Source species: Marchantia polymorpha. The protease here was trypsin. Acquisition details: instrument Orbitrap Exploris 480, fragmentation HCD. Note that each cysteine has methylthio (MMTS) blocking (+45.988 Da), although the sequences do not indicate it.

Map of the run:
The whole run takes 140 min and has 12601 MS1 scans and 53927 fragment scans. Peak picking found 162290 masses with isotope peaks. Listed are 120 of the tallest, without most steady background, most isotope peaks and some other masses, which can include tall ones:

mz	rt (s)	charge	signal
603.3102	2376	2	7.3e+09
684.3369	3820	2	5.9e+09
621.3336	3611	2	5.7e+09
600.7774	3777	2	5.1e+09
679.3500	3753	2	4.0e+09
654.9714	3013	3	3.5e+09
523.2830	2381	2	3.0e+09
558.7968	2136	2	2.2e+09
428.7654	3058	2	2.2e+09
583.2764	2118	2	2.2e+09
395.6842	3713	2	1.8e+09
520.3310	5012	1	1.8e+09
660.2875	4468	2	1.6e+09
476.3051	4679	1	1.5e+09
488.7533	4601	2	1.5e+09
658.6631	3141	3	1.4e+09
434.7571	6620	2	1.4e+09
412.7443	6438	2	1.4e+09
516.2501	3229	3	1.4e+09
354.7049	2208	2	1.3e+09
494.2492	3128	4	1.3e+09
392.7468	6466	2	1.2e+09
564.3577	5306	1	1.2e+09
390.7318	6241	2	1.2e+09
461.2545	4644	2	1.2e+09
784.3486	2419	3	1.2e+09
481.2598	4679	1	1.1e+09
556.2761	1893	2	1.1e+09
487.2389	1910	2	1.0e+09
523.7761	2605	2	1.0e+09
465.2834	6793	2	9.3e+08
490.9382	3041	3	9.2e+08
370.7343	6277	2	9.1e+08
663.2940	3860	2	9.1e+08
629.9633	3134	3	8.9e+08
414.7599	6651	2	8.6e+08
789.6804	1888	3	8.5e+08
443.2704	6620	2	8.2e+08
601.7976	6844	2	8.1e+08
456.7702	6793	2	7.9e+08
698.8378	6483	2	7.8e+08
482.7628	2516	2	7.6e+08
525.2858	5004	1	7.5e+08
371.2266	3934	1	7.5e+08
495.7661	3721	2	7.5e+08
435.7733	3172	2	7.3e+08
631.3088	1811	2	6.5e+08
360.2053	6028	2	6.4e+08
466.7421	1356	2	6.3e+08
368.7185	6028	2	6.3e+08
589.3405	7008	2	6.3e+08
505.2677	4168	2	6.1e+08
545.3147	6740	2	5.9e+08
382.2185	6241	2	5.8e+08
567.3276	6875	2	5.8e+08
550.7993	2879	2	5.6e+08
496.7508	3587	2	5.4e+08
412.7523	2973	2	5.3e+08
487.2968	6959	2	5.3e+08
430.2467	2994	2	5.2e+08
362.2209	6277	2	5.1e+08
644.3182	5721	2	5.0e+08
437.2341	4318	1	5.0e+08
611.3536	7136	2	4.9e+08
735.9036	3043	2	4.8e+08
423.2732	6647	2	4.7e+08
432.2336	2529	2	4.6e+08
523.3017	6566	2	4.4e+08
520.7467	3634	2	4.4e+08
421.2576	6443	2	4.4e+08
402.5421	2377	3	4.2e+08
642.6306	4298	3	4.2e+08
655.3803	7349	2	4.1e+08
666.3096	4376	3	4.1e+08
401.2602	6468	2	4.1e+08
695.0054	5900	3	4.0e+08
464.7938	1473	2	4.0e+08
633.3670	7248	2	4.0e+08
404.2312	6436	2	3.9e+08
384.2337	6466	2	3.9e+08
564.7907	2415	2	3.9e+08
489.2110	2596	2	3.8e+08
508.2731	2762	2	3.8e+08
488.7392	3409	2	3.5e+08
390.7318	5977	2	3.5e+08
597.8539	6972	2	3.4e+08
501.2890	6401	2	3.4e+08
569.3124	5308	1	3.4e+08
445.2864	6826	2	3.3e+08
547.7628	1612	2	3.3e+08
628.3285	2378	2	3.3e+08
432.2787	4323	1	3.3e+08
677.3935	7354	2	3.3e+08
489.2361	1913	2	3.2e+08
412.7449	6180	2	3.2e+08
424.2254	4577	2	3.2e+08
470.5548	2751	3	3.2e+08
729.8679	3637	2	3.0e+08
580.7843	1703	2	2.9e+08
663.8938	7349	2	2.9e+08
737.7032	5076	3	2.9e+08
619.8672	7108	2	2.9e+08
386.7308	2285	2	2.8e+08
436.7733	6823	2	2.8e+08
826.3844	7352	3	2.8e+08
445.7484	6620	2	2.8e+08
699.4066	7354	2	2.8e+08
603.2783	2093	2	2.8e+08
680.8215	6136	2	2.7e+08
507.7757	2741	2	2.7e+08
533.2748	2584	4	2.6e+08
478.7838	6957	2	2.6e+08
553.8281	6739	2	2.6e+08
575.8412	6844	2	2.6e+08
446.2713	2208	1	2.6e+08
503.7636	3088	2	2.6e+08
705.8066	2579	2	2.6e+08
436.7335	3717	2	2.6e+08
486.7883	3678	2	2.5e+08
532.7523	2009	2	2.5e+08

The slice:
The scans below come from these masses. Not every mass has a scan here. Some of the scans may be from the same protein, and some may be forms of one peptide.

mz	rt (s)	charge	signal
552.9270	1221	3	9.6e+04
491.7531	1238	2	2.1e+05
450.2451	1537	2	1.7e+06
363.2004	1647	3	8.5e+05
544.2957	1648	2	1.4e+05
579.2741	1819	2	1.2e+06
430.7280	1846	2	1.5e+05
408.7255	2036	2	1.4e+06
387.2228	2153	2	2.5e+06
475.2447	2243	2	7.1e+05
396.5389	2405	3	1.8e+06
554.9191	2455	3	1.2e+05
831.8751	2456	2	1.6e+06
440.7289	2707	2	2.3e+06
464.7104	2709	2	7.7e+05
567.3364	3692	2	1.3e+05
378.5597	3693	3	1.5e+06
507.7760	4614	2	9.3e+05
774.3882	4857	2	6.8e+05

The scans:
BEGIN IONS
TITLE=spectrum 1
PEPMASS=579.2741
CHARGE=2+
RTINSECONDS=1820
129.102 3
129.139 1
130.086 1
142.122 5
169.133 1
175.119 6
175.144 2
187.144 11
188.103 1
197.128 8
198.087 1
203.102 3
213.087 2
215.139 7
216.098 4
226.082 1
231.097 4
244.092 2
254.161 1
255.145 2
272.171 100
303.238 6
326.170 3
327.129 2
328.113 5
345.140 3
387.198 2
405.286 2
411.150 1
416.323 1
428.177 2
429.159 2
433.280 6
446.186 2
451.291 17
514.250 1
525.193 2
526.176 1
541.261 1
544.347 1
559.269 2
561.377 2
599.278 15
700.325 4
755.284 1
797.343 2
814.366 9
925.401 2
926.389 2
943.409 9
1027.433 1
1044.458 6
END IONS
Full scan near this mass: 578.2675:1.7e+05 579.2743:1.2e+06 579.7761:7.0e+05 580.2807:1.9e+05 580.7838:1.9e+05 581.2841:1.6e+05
Leading candidate: ITENTPDDPR
Match confidence: 99%
From: UDP-glucuronate decarboxylase (AXG93_812s1140, A0A176VXS0)
Peak assignments: 272.17 = y2, 599.28 = y5, 187.14 = a2, 943.41 = y8, 814.37 = y7, 197.13 = b2-H2O, 215.14 = b2, 175.12 = y1, 1044.46 = y9, 328.11 = int(PDD), 700.33 = y6, 231.10 = int(TE), 216.10 = int(NT), 203.10 = int(TE-CO), 345.14 = int(TEN), 326.17 = b3-H2O, 255.15 = y2-NH3, 446.19 = int(TENT), 428.18 = int(NTPD), 327.13 = int(TEN-H2O), 244.09 = int(EN), 387.20 = y3, 429.16 = int(TPDD), 559.27 = b5, 925.40 = y8-H2O, 797.34 = y7-NH3, 213.09 = int(PD), 926.39 = y8-NH3, 226.08 = int(EN-H2O), 198.09 = int(NT-H2O), 1027.43 = y9-NH3, 254.16 = y2-H2O, 188.10 = int(NT-CO), 541.26 = b5-H2O

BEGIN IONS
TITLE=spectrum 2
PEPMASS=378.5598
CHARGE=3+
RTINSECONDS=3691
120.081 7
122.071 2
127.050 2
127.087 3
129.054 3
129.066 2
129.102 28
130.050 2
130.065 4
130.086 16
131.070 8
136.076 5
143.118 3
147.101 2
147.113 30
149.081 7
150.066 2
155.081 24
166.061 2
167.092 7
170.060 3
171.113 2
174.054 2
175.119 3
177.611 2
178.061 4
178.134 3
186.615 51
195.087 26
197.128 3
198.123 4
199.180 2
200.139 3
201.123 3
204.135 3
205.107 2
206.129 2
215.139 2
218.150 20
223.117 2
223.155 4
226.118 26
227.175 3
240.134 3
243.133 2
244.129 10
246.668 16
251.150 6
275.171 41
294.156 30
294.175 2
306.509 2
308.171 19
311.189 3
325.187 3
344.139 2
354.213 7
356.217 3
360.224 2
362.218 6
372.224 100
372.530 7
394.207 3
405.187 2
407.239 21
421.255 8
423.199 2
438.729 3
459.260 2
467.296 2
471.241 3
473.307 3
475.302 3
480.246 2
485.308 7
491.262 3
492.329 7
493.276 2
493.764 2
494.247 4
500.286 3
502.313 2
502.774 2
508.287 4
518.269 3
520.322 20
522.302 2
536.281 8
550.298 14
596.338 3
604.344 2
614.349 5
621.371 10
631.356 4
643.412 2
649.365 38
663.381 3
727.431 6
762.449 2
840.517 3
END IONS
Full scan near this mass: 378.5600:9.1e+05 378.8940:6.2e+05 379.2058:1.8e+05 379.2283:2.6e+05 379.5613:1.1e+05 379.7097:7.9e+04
Leading candidate: VGHLLELPGAK
Match confidence: 99%
From: NAD-dependent epimerase/dehydratase domain-containing protein (Mp_5g13690, A0AAF6BI17)
Peak assignments: 372.22 = y4, 186.62 = y4++, 275.17 = y3, 649.37 = b6, 294.16 = b3, 147.11 = y1, 129.10 = a2, 226.12 = int(PGA), 195.09 = int(GH), 155.08 = int(PG), 407.24 = b4, 218.15 = y2, 520.32 = b5, 308.17 = int(GHL), 130.09 = y1-NH3, 621.37 = a6, 421.26 = int(GHLL), 485.31 = y5, 167.09 = int(GH-CO), 354.21 = y4-H2O, 492.33 = a5, 251.15 = int(HL), 727.43 = y7, 614.35 = y6, 631.36 = b6-H2O, 223.16 = int(HL-CO), 325.19 = b6++, 200.14 = y2-H2O, 201.12 = y2-NH3, 840.52 = y8, 596.34 = y6-H2O, 356.22 = int(LLE), 127.09 = int(PG-CO), 227.18 = int(LL), 129.07 = int(GA), 493.28 = int(HLLE), 199.18 = int(LL-CO), 762.45 = b7, 215.14 = int(LE-CO), 502.31 = b5-H2O, 243.13 = int(LE)

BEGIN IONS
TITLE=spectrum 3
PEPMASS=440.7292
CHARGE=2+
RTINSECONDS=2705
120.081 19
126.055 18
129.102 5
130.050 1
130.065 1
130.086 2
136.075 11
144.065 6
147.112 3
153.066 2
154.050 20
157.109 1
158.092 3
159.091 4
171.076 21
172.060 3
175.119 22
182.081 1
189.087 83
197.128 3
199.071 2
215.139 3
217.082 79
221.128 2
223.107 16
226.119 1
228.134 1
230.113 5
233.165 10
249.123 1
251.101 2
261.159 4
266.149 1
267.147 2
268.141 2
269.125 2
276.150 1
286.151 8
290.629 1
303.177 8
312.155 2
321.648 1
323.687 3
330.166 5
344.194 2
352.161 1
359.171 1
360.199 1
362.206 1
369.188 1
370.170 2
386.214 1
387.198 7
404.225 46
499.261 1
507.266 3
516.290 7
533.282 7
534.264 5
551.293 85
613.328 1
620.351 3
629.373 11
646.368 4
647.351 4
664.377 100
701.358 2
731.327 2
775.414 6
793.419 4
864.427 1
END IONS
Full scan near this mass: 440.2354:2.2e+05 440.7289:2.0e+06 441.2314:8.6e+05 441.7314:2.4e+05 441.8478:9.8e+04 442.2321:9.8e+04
Leading candidate: SELFTQR
Match confidence: 99%
From: Stomatal closure-related actin-binding protein 1 (AXG93_402s1170, A0A176WCP6)
Peak assignments: 664.38 = y5, 551.29 = y4, 189.09 = a2, 217.08 = b2, 404.23 = y3, 175.12 = y1, 120.08 = Imm-F, 233.17 = int(LF-CO), 303.18 = y2, 286.15 = y2-NH3, 533.28 = y4-H2O, 387.20 = y3-NH3, 775.41 = y6-H2O, 330.17 = b3, 230.11 = int(TQ), 534.26 = y4-NH3, 647.35 = y5-NH3, 261.16 = int(LF), 793.42 = y6, 646.37 = y5-H2O, 323.69 = y5-H2O++, 158.09 = y1-NH3, 344.19 = int(LFT-H2O), 312.16 = b3-H2O, 199.07 = b2-H2O, 221.13 = int(FT-CO), 267.15 = y4-H2O++, 249.12 = int(FT), 276.15 = y4++, 362.21 = int(LFT), 157.11 = y1-H2O, 386.21 = y3-H2O

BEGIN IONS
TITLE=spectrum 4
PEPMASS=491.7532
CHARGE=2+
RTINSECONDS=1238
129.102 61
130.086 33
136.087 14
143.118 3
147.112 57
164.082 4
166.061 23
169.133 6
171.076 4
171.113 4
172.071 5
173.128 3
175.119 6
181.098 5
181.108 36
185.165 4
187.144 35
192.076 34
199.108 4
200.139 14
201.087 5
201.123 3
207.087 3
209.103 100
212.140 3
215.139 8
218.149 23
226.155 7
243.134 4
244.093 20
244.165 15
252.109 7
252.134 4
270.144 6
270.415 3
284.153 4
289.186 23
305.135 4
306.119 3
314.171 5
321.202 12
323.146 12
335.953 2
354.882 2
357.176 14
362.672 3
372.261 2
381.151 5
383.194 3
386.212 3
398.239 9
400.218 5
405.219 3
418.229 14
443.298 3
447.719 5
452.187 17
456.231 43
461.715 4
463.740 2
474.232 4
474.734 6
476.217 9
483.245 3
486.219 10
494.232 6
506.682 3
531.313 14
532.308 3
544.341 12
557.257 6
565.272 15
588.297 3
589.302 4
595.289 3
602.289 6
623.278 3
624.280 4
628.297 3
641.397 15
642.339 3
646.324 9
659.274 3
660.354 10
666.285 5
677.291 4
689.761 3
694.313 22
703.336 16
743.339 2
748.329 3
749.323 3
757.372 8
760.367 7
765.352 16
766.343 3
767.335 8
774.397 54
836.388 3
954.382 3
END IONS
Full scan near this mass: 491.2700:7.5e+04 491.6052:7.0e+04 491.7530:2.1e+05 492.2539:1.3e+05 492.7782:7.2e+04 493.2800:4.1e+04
Leading candidate: AHNEIEAAK
Match confidence: 90%
From: Stomatal closure-related actin-binding protein 1 (AXG93_402s1170, A0A176WCP6)
Peak assignments: 209.10 = b2, 129.10 = y1-H2O, 147.11 = y1, 774.40 = y7, 456.23 = y8++, 181.11 = a2, 130.09 = y1-NH3, 289.19 = y3, 218.15 = y2, 694.31 = b6, 244.09 = int(NE), 452.19 = b4, 765.35 = b7, 565.27 = b5, 418.23 = y4, 200.14 = y2-H2O, 357.18 = int(NEI), 531.31 = y5, 323.15 = b3, 660.35 = y6, 486.22 = int(NEIE), 757.37 = y7-NH3, 215.14 = int(EI-CO), 252.11 = int(HN), 494.23 = int(HNEI), 447.72 = y8-NH3++, 314.17 = int(IEA), 400.22 = y4-H2O, 381.15 = int(HNE), 201.09 = int(EA), 243.13 = int(EI), 305.14 = b3-H2O, 677.29 = b6-NH3, 642.34 = y6-H2O, 836.39 = b8, 201.12 = y2-NH3, 748.33 = b7-NH3, 306.12 = b3-NH3

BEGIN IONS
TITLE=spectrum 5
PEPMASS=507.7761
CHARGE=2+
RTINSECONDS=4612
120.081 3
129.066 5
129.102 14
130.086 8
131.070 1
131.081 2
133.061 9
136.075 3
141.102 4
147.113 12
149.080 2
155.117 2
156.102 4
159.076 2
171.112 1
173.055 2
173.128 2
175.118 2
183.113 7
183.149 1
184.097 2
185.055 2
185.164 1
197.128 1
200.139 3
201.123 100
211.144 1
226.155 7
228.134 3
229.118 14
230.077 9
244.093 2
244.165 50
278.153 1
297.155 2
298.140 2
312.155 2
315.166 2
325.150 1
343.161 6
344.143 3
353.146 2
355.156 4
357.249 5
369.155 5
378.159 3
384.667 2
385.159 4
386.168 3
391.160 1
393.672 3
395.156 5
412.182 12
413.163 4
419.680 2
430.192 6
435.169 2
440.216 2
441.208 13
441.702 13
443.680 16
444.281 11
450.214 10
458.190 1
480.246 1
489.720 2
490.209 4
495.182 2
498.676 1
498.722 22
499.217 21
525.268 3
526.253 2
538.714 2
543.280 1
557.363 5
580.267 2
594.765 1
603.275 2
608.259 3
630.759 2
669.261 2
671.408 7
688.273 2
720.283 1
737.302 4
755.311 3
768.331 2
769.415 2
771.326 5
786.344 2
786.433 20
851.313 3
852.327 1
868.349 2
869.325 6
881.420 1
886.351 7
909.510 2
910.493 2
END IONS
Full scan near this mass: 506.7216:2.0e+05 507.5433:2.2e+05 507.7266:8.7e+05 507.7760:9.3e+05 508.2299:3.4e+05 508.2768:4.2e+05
Leading candidate: DLDNISLPK
Match confidence: 99%
From: RNA helicase (AXG93_1440s1000, A0A176W1V5)
Peak assignments: 201.12 = a2, 244.17 = y2, 786.43 = y7, 129.10 = y1-H2O, 229.12 = b2, 147.11 = y1, 444.28 = y4, 230.08 = int(DN), 130.09 = y1-NH3, 226.16 = y2-H2O, 671.41 = y6, 430.19 = a4, 343.16 = int(LDN), 357.25 = y3, 557.36 = y5, 228.13 = int(NI), 344.14 = b3, 200.14 = int(NI-CO), 297.16 = int(NIS-H2O), 315.17 = int(NIS), 458.19 = b4, 211.14 = int(LP), 183.15 = int(LP-CO)

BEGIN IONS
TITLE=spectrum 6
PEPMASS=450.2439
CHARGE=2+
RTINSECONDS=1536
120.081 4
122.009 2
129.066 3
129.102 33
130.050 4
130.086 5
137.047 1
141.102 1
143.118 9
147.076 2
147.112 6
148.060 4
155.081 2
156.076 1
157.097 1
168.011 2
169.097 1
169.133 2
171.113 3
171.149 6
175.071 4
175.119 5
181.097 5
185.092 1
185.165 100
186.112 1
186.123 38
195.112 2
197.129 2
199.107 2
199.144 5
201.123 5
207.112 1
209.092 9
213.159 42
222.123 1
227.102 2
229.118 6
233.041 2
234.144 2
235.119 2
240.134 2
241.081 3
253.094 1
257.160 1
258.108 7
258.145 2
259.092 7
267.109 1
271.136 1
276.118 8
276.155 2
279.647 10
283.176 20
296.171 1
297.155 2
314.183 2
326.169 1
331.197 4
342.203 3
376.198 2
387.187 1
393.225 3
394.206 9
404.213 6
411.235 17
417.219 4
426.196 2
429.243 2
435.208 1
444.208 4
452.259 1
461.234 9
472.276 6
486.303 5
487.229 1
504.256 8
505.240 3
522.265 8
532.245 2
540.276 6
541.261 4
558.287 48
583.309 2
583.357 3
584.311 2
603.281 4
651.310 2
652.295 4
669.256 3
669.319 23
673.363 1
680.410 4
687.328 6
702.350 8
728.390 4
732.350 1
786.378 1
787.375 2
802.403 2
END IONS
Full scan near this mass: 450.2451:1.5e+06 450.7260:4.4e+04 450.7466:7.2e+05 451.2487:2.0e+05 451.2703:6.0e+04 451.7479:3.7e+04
Leading candidate: LVEPGKQE
Match confidence: 99%
From: NAD-dependent epimerase/dehydratase domain-containing protein (Mp_5g13690, A0AAF6BI17)
Peak assignments: 185.17 = a2, 558.29 = y5, 213.16 = b2, 186.12 = int(GK), 669.32 = y6-H2O, 283.18 = int(PGK), 411.24 = int(PGKQ), 279.65 = y5++, 461.23 = y4, 209.09 = int(EP-H2O), 276.12 = y2, 259.09 = y2-NH3, 258.11 = y2-H2O, 229.12 = int(VE), 687.33 = y6, 540.28 = y5-H2O, 404.21 = y3, 201.12 = int(VE-CO), 444.21 = y4-NH3, 130.05 = y1-H2O, 541.26 = y5-NH3, 148.06 = y1, 342.20 = b3, 199.11 = int(EP-CO), 314.18 = int(GKQ), 155.08 = int(PG), 227.10 = int(EP), 257.16 = int(KQ), 326.17 = int(VEP), 387.19 = y3-NH3, 271.14 = y5-NH3++

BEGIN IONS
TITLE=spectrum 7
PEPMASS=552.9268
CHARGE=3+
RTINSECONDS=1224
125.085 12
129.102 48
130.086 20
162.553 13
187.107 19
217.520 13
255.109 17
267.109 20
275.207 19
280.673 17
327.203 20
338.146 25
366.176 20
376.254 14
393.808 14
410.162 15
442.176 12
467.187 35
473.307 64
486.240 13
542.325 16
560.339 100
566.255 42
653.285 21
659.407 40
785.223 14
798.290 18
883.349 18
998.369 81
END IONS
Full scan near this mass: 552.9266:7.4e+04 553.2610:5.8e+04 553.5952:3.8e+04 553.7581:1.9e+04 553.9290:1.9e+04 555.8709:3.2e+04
Leading candidate: AEHEVSDDDVSPTKK
Match confidence: 99%
From: Stomatal closure-related actin-binding protein 1 (AXG93_402s1170, A0A176WCP6)
Peak assignments: 560.34 = y5, 998.37 = b9, 473.31 = y4, 129.10 = y1-H2O, 566.26 = b5, 659.41 = y6, 467.19 = b4, 338.15 = b3, 653.29 = b6, 327.20 = int(PTK), 366.18 = int(HEV), 267.11 = int(EH), 130.09 = y1-NH3, 275.21 = y2, 187.11 = int(VS), 883.35 = b8, 280.67 = y5++, 542.33 = y5-H2O, 376.25 = y3, 442.18 = b8++

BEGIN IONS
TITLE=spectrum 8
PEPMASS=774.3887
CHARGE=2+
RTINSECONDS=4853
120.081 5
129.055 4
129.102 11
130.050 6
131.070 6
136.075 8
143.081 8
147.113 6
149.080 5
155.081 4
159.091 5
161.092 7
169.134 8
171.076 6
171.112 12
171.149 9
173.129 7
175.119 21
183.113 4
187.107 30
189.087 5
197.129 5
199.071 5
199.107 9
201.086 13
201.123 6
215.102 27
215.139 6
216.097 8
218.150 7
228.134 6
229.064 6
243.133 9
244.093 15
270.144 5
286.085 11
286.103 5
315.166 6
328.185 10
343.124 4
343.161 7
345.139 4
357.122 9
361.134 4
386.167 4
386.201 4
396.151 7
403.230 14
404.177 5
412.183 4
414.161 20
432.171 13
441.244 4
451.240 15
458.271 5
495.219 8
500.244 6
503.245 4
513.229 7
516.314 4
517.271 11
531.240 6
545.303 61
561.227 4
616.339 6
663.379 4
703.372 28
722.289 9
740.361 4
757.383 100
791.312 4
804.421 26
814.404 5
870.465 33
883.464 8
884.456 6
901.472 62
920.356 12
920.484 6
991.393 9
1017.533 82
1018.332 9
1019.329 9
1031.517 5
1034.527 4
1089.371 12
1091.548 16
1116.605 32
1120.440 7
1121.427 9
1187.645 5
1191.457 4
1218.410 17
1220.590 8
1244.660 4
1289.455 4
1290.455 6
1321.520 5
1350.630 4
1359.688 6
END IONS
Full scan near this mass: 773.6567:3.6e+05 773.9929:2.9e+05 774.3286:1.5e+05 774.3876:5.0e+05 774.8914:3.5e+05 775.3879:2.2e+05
Leading candidate: STDGAVFLPDSPVSR
Match confidence: 99%
From: SLH domain-containing protein (AXG93_942s1050, A0A176WDL6)
Peak assignments: 757.38 = y7, 1017.53 = y9, 545.30 = y5, 870.47 = y8, 1116.61 = y10, 175.12 = y1, 414.16 = b5-H2O, 244.09 = int(DGA), 432.17 = b5, 513.23 = b6-H2O, 161.09 = a2, 343.16 = int(DGAV), 531.24 = b6, 171.08 = b2-H2O, 228.13 = int(GAV), 1359.69 = y13, 120.08 = Imm-F, 189.09 = b2, 404.18 = a5, 1187.65 = y11, 286.10 = b3-H2O, 458.27 = y4, 1244.66 = y12, 361.13 = b4, 343.12 = b4-H2O, 503.25 = a6, 740.36 = y7-NH3, 345.14 = int(TDGA), 441.24 = y4-NH3

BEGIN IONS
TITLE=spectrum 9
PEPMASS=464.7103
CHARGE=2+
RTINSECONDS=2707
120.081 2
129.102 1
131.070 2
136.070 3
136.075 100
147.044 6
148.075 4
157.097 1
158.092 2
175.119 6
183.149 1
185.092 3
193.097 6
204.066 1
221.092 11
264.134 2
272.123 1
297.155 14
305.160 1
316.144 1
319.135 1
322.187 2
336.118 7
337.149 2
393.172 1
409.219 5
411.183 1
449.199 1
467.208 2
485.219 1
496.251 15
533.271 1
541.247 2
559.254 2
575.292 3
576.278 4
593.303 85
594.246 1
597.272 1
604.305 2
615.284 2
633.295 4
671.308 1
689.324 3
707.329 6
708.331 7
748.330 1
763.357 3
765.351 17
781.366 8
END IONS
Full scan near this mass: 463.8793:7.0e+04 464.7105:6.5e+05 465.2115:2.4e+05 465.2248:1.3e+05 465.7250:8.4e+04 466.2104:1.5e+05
Leading candidate: YGDPSSFR
Match confidence: 99%
From: RNA helicase (AXG93_1440s1000, A0A176W1V5)
Peak assignments: 136.08 = Imm-Y, 593.30 = y5, 765.35 = y7, 496.25 = y4, 297.16 = y5++, 221.09 = b2, 336.12 = b3, 708.33 = y6, 193.10 = a2, 175.12 = y1, 409.22 = y3, 576.28 = y5-NH3, 185.09 = int(PS), 575.29 = y5-H2O, 322.19 = y2, 120.08 = Imm-F, 158.09 = y1-NH3, 157.10 = int(PS-CO), 748.33 = y7-NH3, 305.16 = y2-NH3, 272.12 = int(PSS)

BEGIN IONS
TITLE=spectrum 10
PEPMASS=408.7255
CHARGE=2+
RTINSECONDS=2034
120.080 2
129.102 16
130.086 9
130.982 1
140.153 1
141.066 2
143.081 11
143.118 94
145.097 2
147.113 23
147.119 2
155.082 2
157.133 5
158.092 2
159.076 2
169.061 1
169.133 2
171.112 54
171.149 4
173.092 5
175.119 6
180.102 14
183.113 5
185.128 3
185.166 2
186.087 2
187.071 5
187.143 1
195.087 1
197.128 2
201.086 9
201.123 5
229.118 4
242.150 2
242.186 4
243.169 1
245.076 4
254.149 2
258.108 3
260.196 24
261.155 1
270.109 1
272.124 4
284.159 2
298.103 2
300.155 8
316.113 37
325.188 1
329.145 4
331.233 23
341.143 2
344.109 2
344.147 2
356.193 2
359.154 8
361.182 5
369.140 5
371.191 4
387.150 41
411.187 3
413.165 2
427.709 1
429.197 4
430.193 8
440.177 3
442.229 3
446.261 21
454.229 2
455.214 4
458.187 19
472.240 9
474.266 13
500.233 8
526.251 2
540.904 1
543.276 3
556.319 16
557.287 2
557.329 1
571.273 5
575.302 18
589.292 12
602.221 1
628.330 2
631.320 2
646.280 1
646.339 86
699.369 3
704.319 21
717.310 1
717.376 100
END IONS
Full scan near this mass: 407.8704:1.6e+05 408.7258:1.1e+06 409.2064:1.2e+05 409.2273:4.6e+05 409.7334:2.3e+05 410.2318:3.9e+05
Leading candidate: VAAEDALK
Match confidence: 99%
From: Importin N-terminal domain-containing protein (AXG93_323s1010, A0A176VSE9)
Peak assignments: 717.38 = y7, 143.12 = a2, 646.34 = y6, 171.11 = b2, 387.15 = int(AAED), 316.11 = int(AED), 260.20 = y2, 147.11 = y1, 331.23 = y3, 446.26 = y4, 575.30 = y5, 129.10 = y1-H2O, 143.08 = int(AA), 130.09 = y1-NH3, 201.09 = int(AE), 300.16 = int(DAL), 157.13 = int(AL-CO), 187.07 = int(DA), 173.09 = int(AE-CO), 245.08 = int(ED), 371.19 = b4, 429.20 = int(EDAL), 242.19 = y2-H2O, 272.12 = int(AAE), 185.13 = int(AL), 699.37 = y7-H2O, 242.15 = b3, 298.10 = int(AED-H2O), 628.33 = y6-H2O, 159.08 = int(DA-CO), 557.29 = y5-H2O, 243.17 = y2-NH3

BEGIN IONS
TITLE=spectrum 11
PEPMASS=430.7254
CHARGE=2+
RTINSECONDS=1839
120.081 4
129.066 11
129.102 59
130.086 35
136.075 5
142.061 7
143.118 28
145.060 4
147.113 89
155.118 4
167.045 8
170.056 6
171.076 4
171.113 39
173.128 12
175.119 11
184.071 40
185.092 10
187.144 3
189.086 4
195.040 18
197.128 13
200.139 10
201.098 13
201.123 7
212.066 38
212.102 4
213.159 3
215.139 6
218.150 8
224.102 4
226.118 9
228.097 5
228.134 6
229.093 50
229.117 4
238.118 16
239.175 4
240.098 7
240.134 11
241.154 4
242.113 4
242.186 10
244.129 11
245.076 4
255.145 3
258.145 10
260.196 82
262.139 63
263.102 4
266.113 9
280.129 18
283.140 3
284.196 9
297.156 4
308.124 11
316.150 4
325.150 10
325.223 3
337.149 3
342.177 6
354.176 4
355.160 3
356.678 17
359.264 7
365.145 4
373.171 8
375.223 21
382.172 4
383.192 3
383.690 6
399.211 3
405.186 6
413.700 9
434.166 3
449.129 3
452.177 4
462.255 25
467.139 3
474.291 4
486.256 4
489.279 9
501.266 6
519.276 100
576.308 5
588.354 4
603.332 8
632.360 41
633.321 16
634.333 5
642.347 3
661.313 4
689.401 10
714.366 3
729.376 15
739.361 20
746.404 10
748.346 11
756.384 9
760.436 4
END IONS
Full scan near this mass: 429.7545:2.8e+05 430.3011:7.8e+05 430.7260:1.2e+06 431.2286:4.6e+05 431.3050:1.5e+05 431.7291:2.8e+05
Leading candidate: NNLGSIDK
Match confidence: 99%
From: SLH domain-containing protein (AXG93_942s1050, A0A176WDL6)
Peak assignments: 519.28 = y5, 147.11 = y1, 262.14 = y2, 129.10 = y1-H2O, 229.09 = b2, 632.36 = y6, 171.11 = int(LG), 212.07 = b2-NH3, 130.09 = y1-NH3, 143.12 = int(LG-CO), 462.26 = y4, 375.22 = y3, 729.38 = y7-NH3, 201.10 = a2, 173.13 = int(SI-CO), 240.13 = int(LGS-H2O), 244.13 = y2-H2O, 200.14 = int(NL-CO), 746.40 = y7, 325.15 = b3-NH3, 258.15 = int(LGS), 373.17 = int(GSID), 201.12 = int(SI), 501.27 = y5-H2O, 228.13 = int(NL), 342.18 = b3, 145.06 = int(GS), 229.12 = int(ID), 382.17 = b4-NH3, 316.15 = int(SID)

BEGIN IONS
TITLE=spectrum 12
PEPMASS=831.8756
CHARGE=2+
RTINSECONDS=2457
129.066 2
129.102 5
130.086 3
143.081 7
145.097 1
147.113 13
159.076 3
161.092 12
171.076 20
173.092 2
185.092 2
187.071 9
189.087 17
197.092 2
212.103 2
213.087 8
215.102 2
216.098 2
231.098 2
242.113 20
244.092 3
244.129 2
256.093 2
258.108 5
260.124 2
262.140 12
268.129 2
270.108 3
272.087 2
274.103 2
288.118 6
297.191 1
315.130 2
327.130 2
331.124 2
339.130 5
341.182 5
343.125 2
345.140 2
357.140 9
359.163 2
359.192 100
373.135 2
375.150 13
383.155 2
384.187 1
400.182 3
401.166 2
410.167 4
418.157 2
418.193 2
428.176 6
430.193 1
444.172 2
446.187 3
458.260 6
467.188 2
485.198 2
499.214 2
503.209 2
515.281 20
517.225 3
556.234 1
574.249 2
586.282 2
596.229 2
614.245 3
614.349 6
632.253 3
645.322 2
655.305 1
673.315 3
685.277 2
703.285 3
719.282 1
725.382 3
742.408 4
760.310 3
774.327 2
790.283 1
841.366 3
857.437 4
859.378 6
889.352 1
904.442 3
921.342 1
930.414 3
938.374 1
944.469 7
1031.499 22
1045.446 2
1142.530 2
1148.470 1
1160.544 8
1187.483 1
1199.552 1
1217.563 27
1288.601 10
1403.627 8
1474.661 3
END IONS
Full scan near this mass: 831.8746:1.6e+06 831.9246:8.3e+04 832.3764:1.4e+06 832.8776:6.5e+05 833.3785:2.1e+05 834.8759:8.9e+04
Leading candidate: STADAGESSDQVGVPDK
Match confidence: 99%
From: SLH domain-containing protein (AXG93_942s1050, A0A176WDL6)
Peak assignments: 359.19 = y3, 1217.56 = y12, 1031.50 = y10, 515.28 = y5, 171.08 = b2-H2O, 242.11 = b3-H2O, 189.09 = b2, 375.15 = b4, 147.11 = y1, 262.14 = y2, 161.09 = a2, 1288.60 = y13, 357.14 = b4-H2O, 187.07 = int(AD), 213.09 = int(PD), 1403.63 = y14, 1160.54 = y11, 944.47 = y9, 614.35 = y6, 288.12 = int(TAD), 458.26 = y4, 428.18 = b5-H2O, 258.11 = int(ADA), 341.18 = y3-H2O, 129.10 = y1-H2O, 857.44 = y8, 742.41 = y7, 446.19 = b5, 632.25 = b7, 725.38 = y7-NH3, 1474.66 = y15, 400.18 = int(DQVG), 244.09 = int(DQ), 130.09 = y1-NH3, 614.25 = b7-H2O, 159.08 = int(AD-CO), 270.11 = int(TAD-H2O), 373.14 = int(DAGE), 173.09 = int(TA), 274.10 = int(GES), 485.20 = b6-H2O, 260.12 = b3, 345.14 = int(AGES), 503.21 = b6, 256.09 = int(GES-H2O), 244.13 = y2-H2O, 418.16 = int(SSDQ), 315.13 = int(ADAG), 185.09 = int(PD-CO), 331.12 = int(SDQ), 129.07 = int(AG), 418.19 = a5, 216.10 = int(DQ-CO), 1142.53 = y11-H2O, 430.19 = int(SDQV), 145.10 = int(TA-CO), 1187.48 = b13-H2O, 1148.47 = b12, 719.28 = b8, 1199.55 = y12-H2O, 921.34 = b10

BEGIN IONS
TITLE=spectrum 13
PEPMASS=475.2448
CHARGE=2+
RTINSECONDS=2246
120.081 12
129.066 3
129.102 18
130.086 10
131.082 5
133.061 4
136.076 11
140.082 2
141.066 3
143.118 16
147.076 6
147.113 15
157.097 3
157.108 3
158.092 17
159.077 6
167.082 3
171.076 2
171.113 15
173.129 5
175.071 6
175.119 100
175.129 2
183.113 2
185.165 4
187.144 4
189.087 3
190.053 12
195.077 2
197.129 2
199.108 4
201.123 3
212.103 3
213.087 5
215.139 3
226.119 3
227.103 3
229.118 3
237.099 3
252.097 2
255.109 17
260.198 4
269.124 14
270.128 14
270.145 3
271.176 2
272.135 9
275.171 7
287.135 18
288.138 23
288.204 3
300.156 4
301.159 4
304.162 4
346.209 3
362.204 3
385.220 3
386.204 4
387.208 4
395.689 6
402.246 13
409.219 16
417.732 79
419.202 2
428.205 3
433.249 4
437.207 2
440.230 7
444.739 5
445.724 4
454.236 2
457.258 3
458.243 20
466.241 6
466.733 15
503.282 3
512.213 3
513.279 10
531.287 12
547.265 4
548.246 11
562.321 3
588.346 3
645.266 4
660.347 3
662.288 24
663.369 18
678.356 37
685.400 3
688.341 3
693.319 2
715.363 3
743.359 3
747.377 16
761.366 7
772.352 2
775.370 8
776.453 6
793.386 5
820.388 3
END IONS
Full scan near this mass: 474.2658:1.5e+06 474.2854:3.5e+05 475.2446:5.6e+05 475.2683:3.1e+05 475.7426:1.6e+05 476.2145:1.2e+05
Leading candidate: DRFENLR
Match confidence: 99%
From: SLH domain-containing protein (AXG93_942s1050, A0A176WDL6)
Peak assignments: 175.12 = y1, 417.73 = y6++, 678.36 = y5, 662.29 = b5, 255.11 = b2-NH3, 158.09 = y1-NH3, 747.38 = a6, 409.22 = y6-NH3++, 466.73 = precursor-NH3++, 402.25 = y3, 120.08 = Imm-F, 531.29 = y4, 548.25 = b4, 513.28 = y4-H2O, 272.14 = b2, 775.37 = b6, 466.24 = precursor-H2O++, 547.27 = int(RFEN), 645.27 = b5-NH3, 288.20 = y2, 660.35 = y5-H2O, 157.11 = y1-H2O, 385.22 = y3-NH3, 271.18 = y2-NH3, 419.20 = b3

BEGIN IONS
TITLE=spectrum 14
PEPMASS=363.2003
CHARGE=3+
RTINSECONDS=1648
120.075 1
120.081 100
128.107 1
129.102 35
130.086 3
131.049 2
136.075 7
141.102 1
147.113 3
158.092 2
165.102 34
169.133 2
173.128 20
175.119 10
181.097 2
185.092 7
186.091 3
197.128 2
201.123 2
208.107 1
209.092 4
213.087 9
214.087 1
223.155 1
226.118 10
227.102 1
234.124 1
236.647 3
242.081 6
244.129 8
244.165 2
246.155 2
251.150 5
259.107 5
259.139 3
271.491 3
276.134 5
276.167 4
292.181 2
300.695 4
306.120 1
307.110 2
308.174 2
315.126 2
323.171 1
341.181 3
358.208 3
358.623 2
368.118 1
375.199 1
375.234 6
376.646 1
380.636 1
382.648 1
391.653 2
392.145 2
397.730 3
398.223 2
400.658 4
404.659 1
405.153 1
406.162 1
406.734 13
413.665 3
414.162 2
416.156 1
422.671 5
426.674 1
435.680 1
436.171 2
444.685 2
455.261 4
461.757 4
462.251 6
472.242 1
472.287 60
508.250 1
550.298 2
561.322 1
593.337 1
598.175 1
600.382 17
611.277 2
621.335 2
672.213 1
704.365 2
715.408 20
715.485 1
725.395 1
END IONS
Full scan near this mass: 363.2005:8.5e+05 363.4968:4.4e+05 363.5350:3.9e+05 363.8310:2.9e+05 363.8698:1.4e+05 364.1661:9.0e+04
Leading candidate: FQPDKPVTR
Match confidence: 99%
From: SLH domain-containing protein (AXG93_942s1050, A0A176WDL6)
Peak assignments: 120.08 = Imm-F, 472.29 = y4, 173.13 = int(VT-CO), 715.41 = y6, 600.38 = y5, 406.73 = y7++, 175.12 = y1, 226.12 = int(QP), 213.09 = int(PD), 244.13 = int(DK), 185.09 = int(PD-CO), 462.25 = y8-NH3++, 375.23 = y3, 276.13 = b2, 259.11 = b2-NH3, 300.70 = y5++, 461.76 = y8-H2O++, 276.17 = y2, 455.26 = y4-NH3, 236.65 = y4++, 259.14 = y2-NH3, 341.18 = int(PDK), 397.73 = y7-H2O++, 358.21 = y6++, 271.49 = y7+++, 158.09 = y1-NH3, 197.13 = int(PV), 201.12 = int(VT), 169.13 = int(PV-CO), 398.22 = y7-NH3++, 292.18 = y5-NH3++

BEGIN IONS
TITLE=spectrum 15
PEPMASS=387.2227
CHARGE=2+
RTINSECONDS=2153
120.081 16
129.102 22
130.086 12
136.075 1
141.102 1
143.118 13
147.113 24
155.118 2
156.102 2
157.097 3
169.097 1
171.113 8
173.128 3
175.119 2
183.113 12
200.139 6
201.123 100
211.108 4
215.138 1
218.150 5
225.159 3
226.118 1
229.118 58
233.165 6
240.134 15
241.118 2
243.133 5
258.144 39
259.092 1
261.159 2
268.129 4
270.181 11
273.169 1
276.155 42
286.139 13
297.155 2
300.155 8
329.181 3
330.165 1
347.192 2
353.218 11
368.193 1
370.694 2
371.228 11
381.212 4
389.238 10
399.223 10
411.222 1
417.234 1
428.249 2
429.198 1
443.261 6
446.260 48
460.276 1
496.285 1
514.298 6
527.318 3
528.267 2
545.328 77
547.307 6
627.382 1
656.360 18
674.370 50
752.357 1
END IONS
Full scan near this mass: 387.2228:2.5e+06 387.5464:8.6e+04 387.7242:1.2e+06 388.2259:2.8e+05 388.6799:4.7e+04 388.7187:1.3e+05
Leading candidate: VEVGIEK
Match confidence: 90%
From: SLH domain-containing protein (AXG93_942s1050, A0A176WDL6)
Peak assignments: 201.12 = a2, 545.33 = y5, 229.12 = b2, 674.37 = y6, 446.26 = y4, 276.16 = y2, 258.14 = y2-H2O, 147.11 = y1, 129.10 = y1-H2O, 656.36 = y6-H2O, 143.12 = int(GI-CO), 286.14 = int(EVG), 130.09 = y1-NH3, 371.23 = y3-H2O, 270.18 = int(VGI), 399.22 = int(EVGI), 389.24 = y3, 300.16 = int(GIE), 171.11 = int(GI), 243.13 = int(IE), 211.11 = b2-H2O, 268.13 = int(EVG-H2O), 527.32 = y5-H2O, 157.10 = int(VG), 428.25 = y4-H2O, 215.14 = int(IE-CO), 273.17 = y5++

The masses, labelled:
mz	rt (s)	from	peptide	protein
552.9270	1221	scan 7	AEHEVSDDDVSPTKK	Stomatal closure-related actin-binding protein 1 (A0A176WCP6)
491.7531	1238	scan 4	AHNEIEAAK	Stomatal closure-related actin-binding protein 1 (A0A176WCP6)
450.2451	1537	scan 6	LVEPGKQE	NAD-dependent epimerase/dehydratase domain-containing protein (A0AAF6BI17)
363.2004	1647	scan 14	FQPDKPVTR	SLH domain-containing protein (A0A176WDL6)
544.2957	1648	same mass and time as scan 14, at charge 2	FQPDKPVTR	SLH domain-containing protein (A0A176WDL6)
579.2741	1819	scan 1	ITENTPDDPR	UDP-glucuronate decarboxylase (A0A176VXS0)
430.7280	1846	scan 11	NNLGSIDK	SLH domain-containing protein (A0A176WDL6)
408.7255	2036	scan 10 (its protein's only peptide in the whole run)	VAAEDALK	Importin N-terminal domain-containing protein (A0A176VSE9) (rests on one peptide)
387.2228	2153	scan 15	VEVGIEK	SLH domain-containing protein (A0A176WDL6)
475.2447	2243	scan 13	DRFENLR	SLH domain-containing protein (A0A176WDL6)
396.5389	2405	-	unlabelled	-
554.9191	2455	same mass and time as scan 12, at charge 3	STADAGESSDQVGVPDK	SLH domain-containing protein (A0A176WDL6)
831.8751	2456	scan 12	STADAGESSDQVGVPDK	SLH domain-containing protein (A0A176WDL6)
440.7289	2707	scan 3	SELFTQR	Stomatal closure-related actin-binding protein 1 (A0A176WCP6)
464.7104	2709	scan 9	YGDPSSFR	RNA helicase (A0A176W1V5)
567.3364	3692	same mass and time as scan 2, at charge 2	VGHLLELPGAK	NAD-dependent epimerase/dehydratase domain-containing protein (A0AAF6BI17)
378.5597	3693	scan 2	VGHLLELPGAK	NAD-dependent epimerase/dehydratase domain-containing protein (A0AAF6BI17)
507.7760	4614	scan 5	DLDNISLPK	RNA helicase (A0A176W1V5)
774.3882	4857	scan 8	STDGAVFLPDSPVSR	SLH domain-containing protein (A0A176WDL6)

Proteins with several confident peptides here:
- Scans 2 and 6: 2 peptides of NAD-dependent epimerase/dehydratase domain-containing protein (Mp_5g13690, A0AAF6BI17). These scans cover residues 43-53 and 324-331 of its 331 residues.
- Scans 3, 4 and 7: 3 peptides of Stomatal closure-related actin-binding protein 1 (AXG93_402s1170, A0A176WCP6). These scans cover residues 23-37, 132-138 and 174-182 of its 487 residues.
- Scans 5 and 9: 2 peptides of RNA helicase (AXG93_1440s1000, A0A176W1V5). These scans cover residues 106-113 and 164-172 of its 701 residues.
- Scans 8, 11, 12, 13, 14 and 15: 6 peptides of SLH domain-containing protein (AXG93_942s1050, A0A176WDL6). These scans cover residues 45-61, 577-591, 604-611, 656-664 and 787-800 of its 997 residues.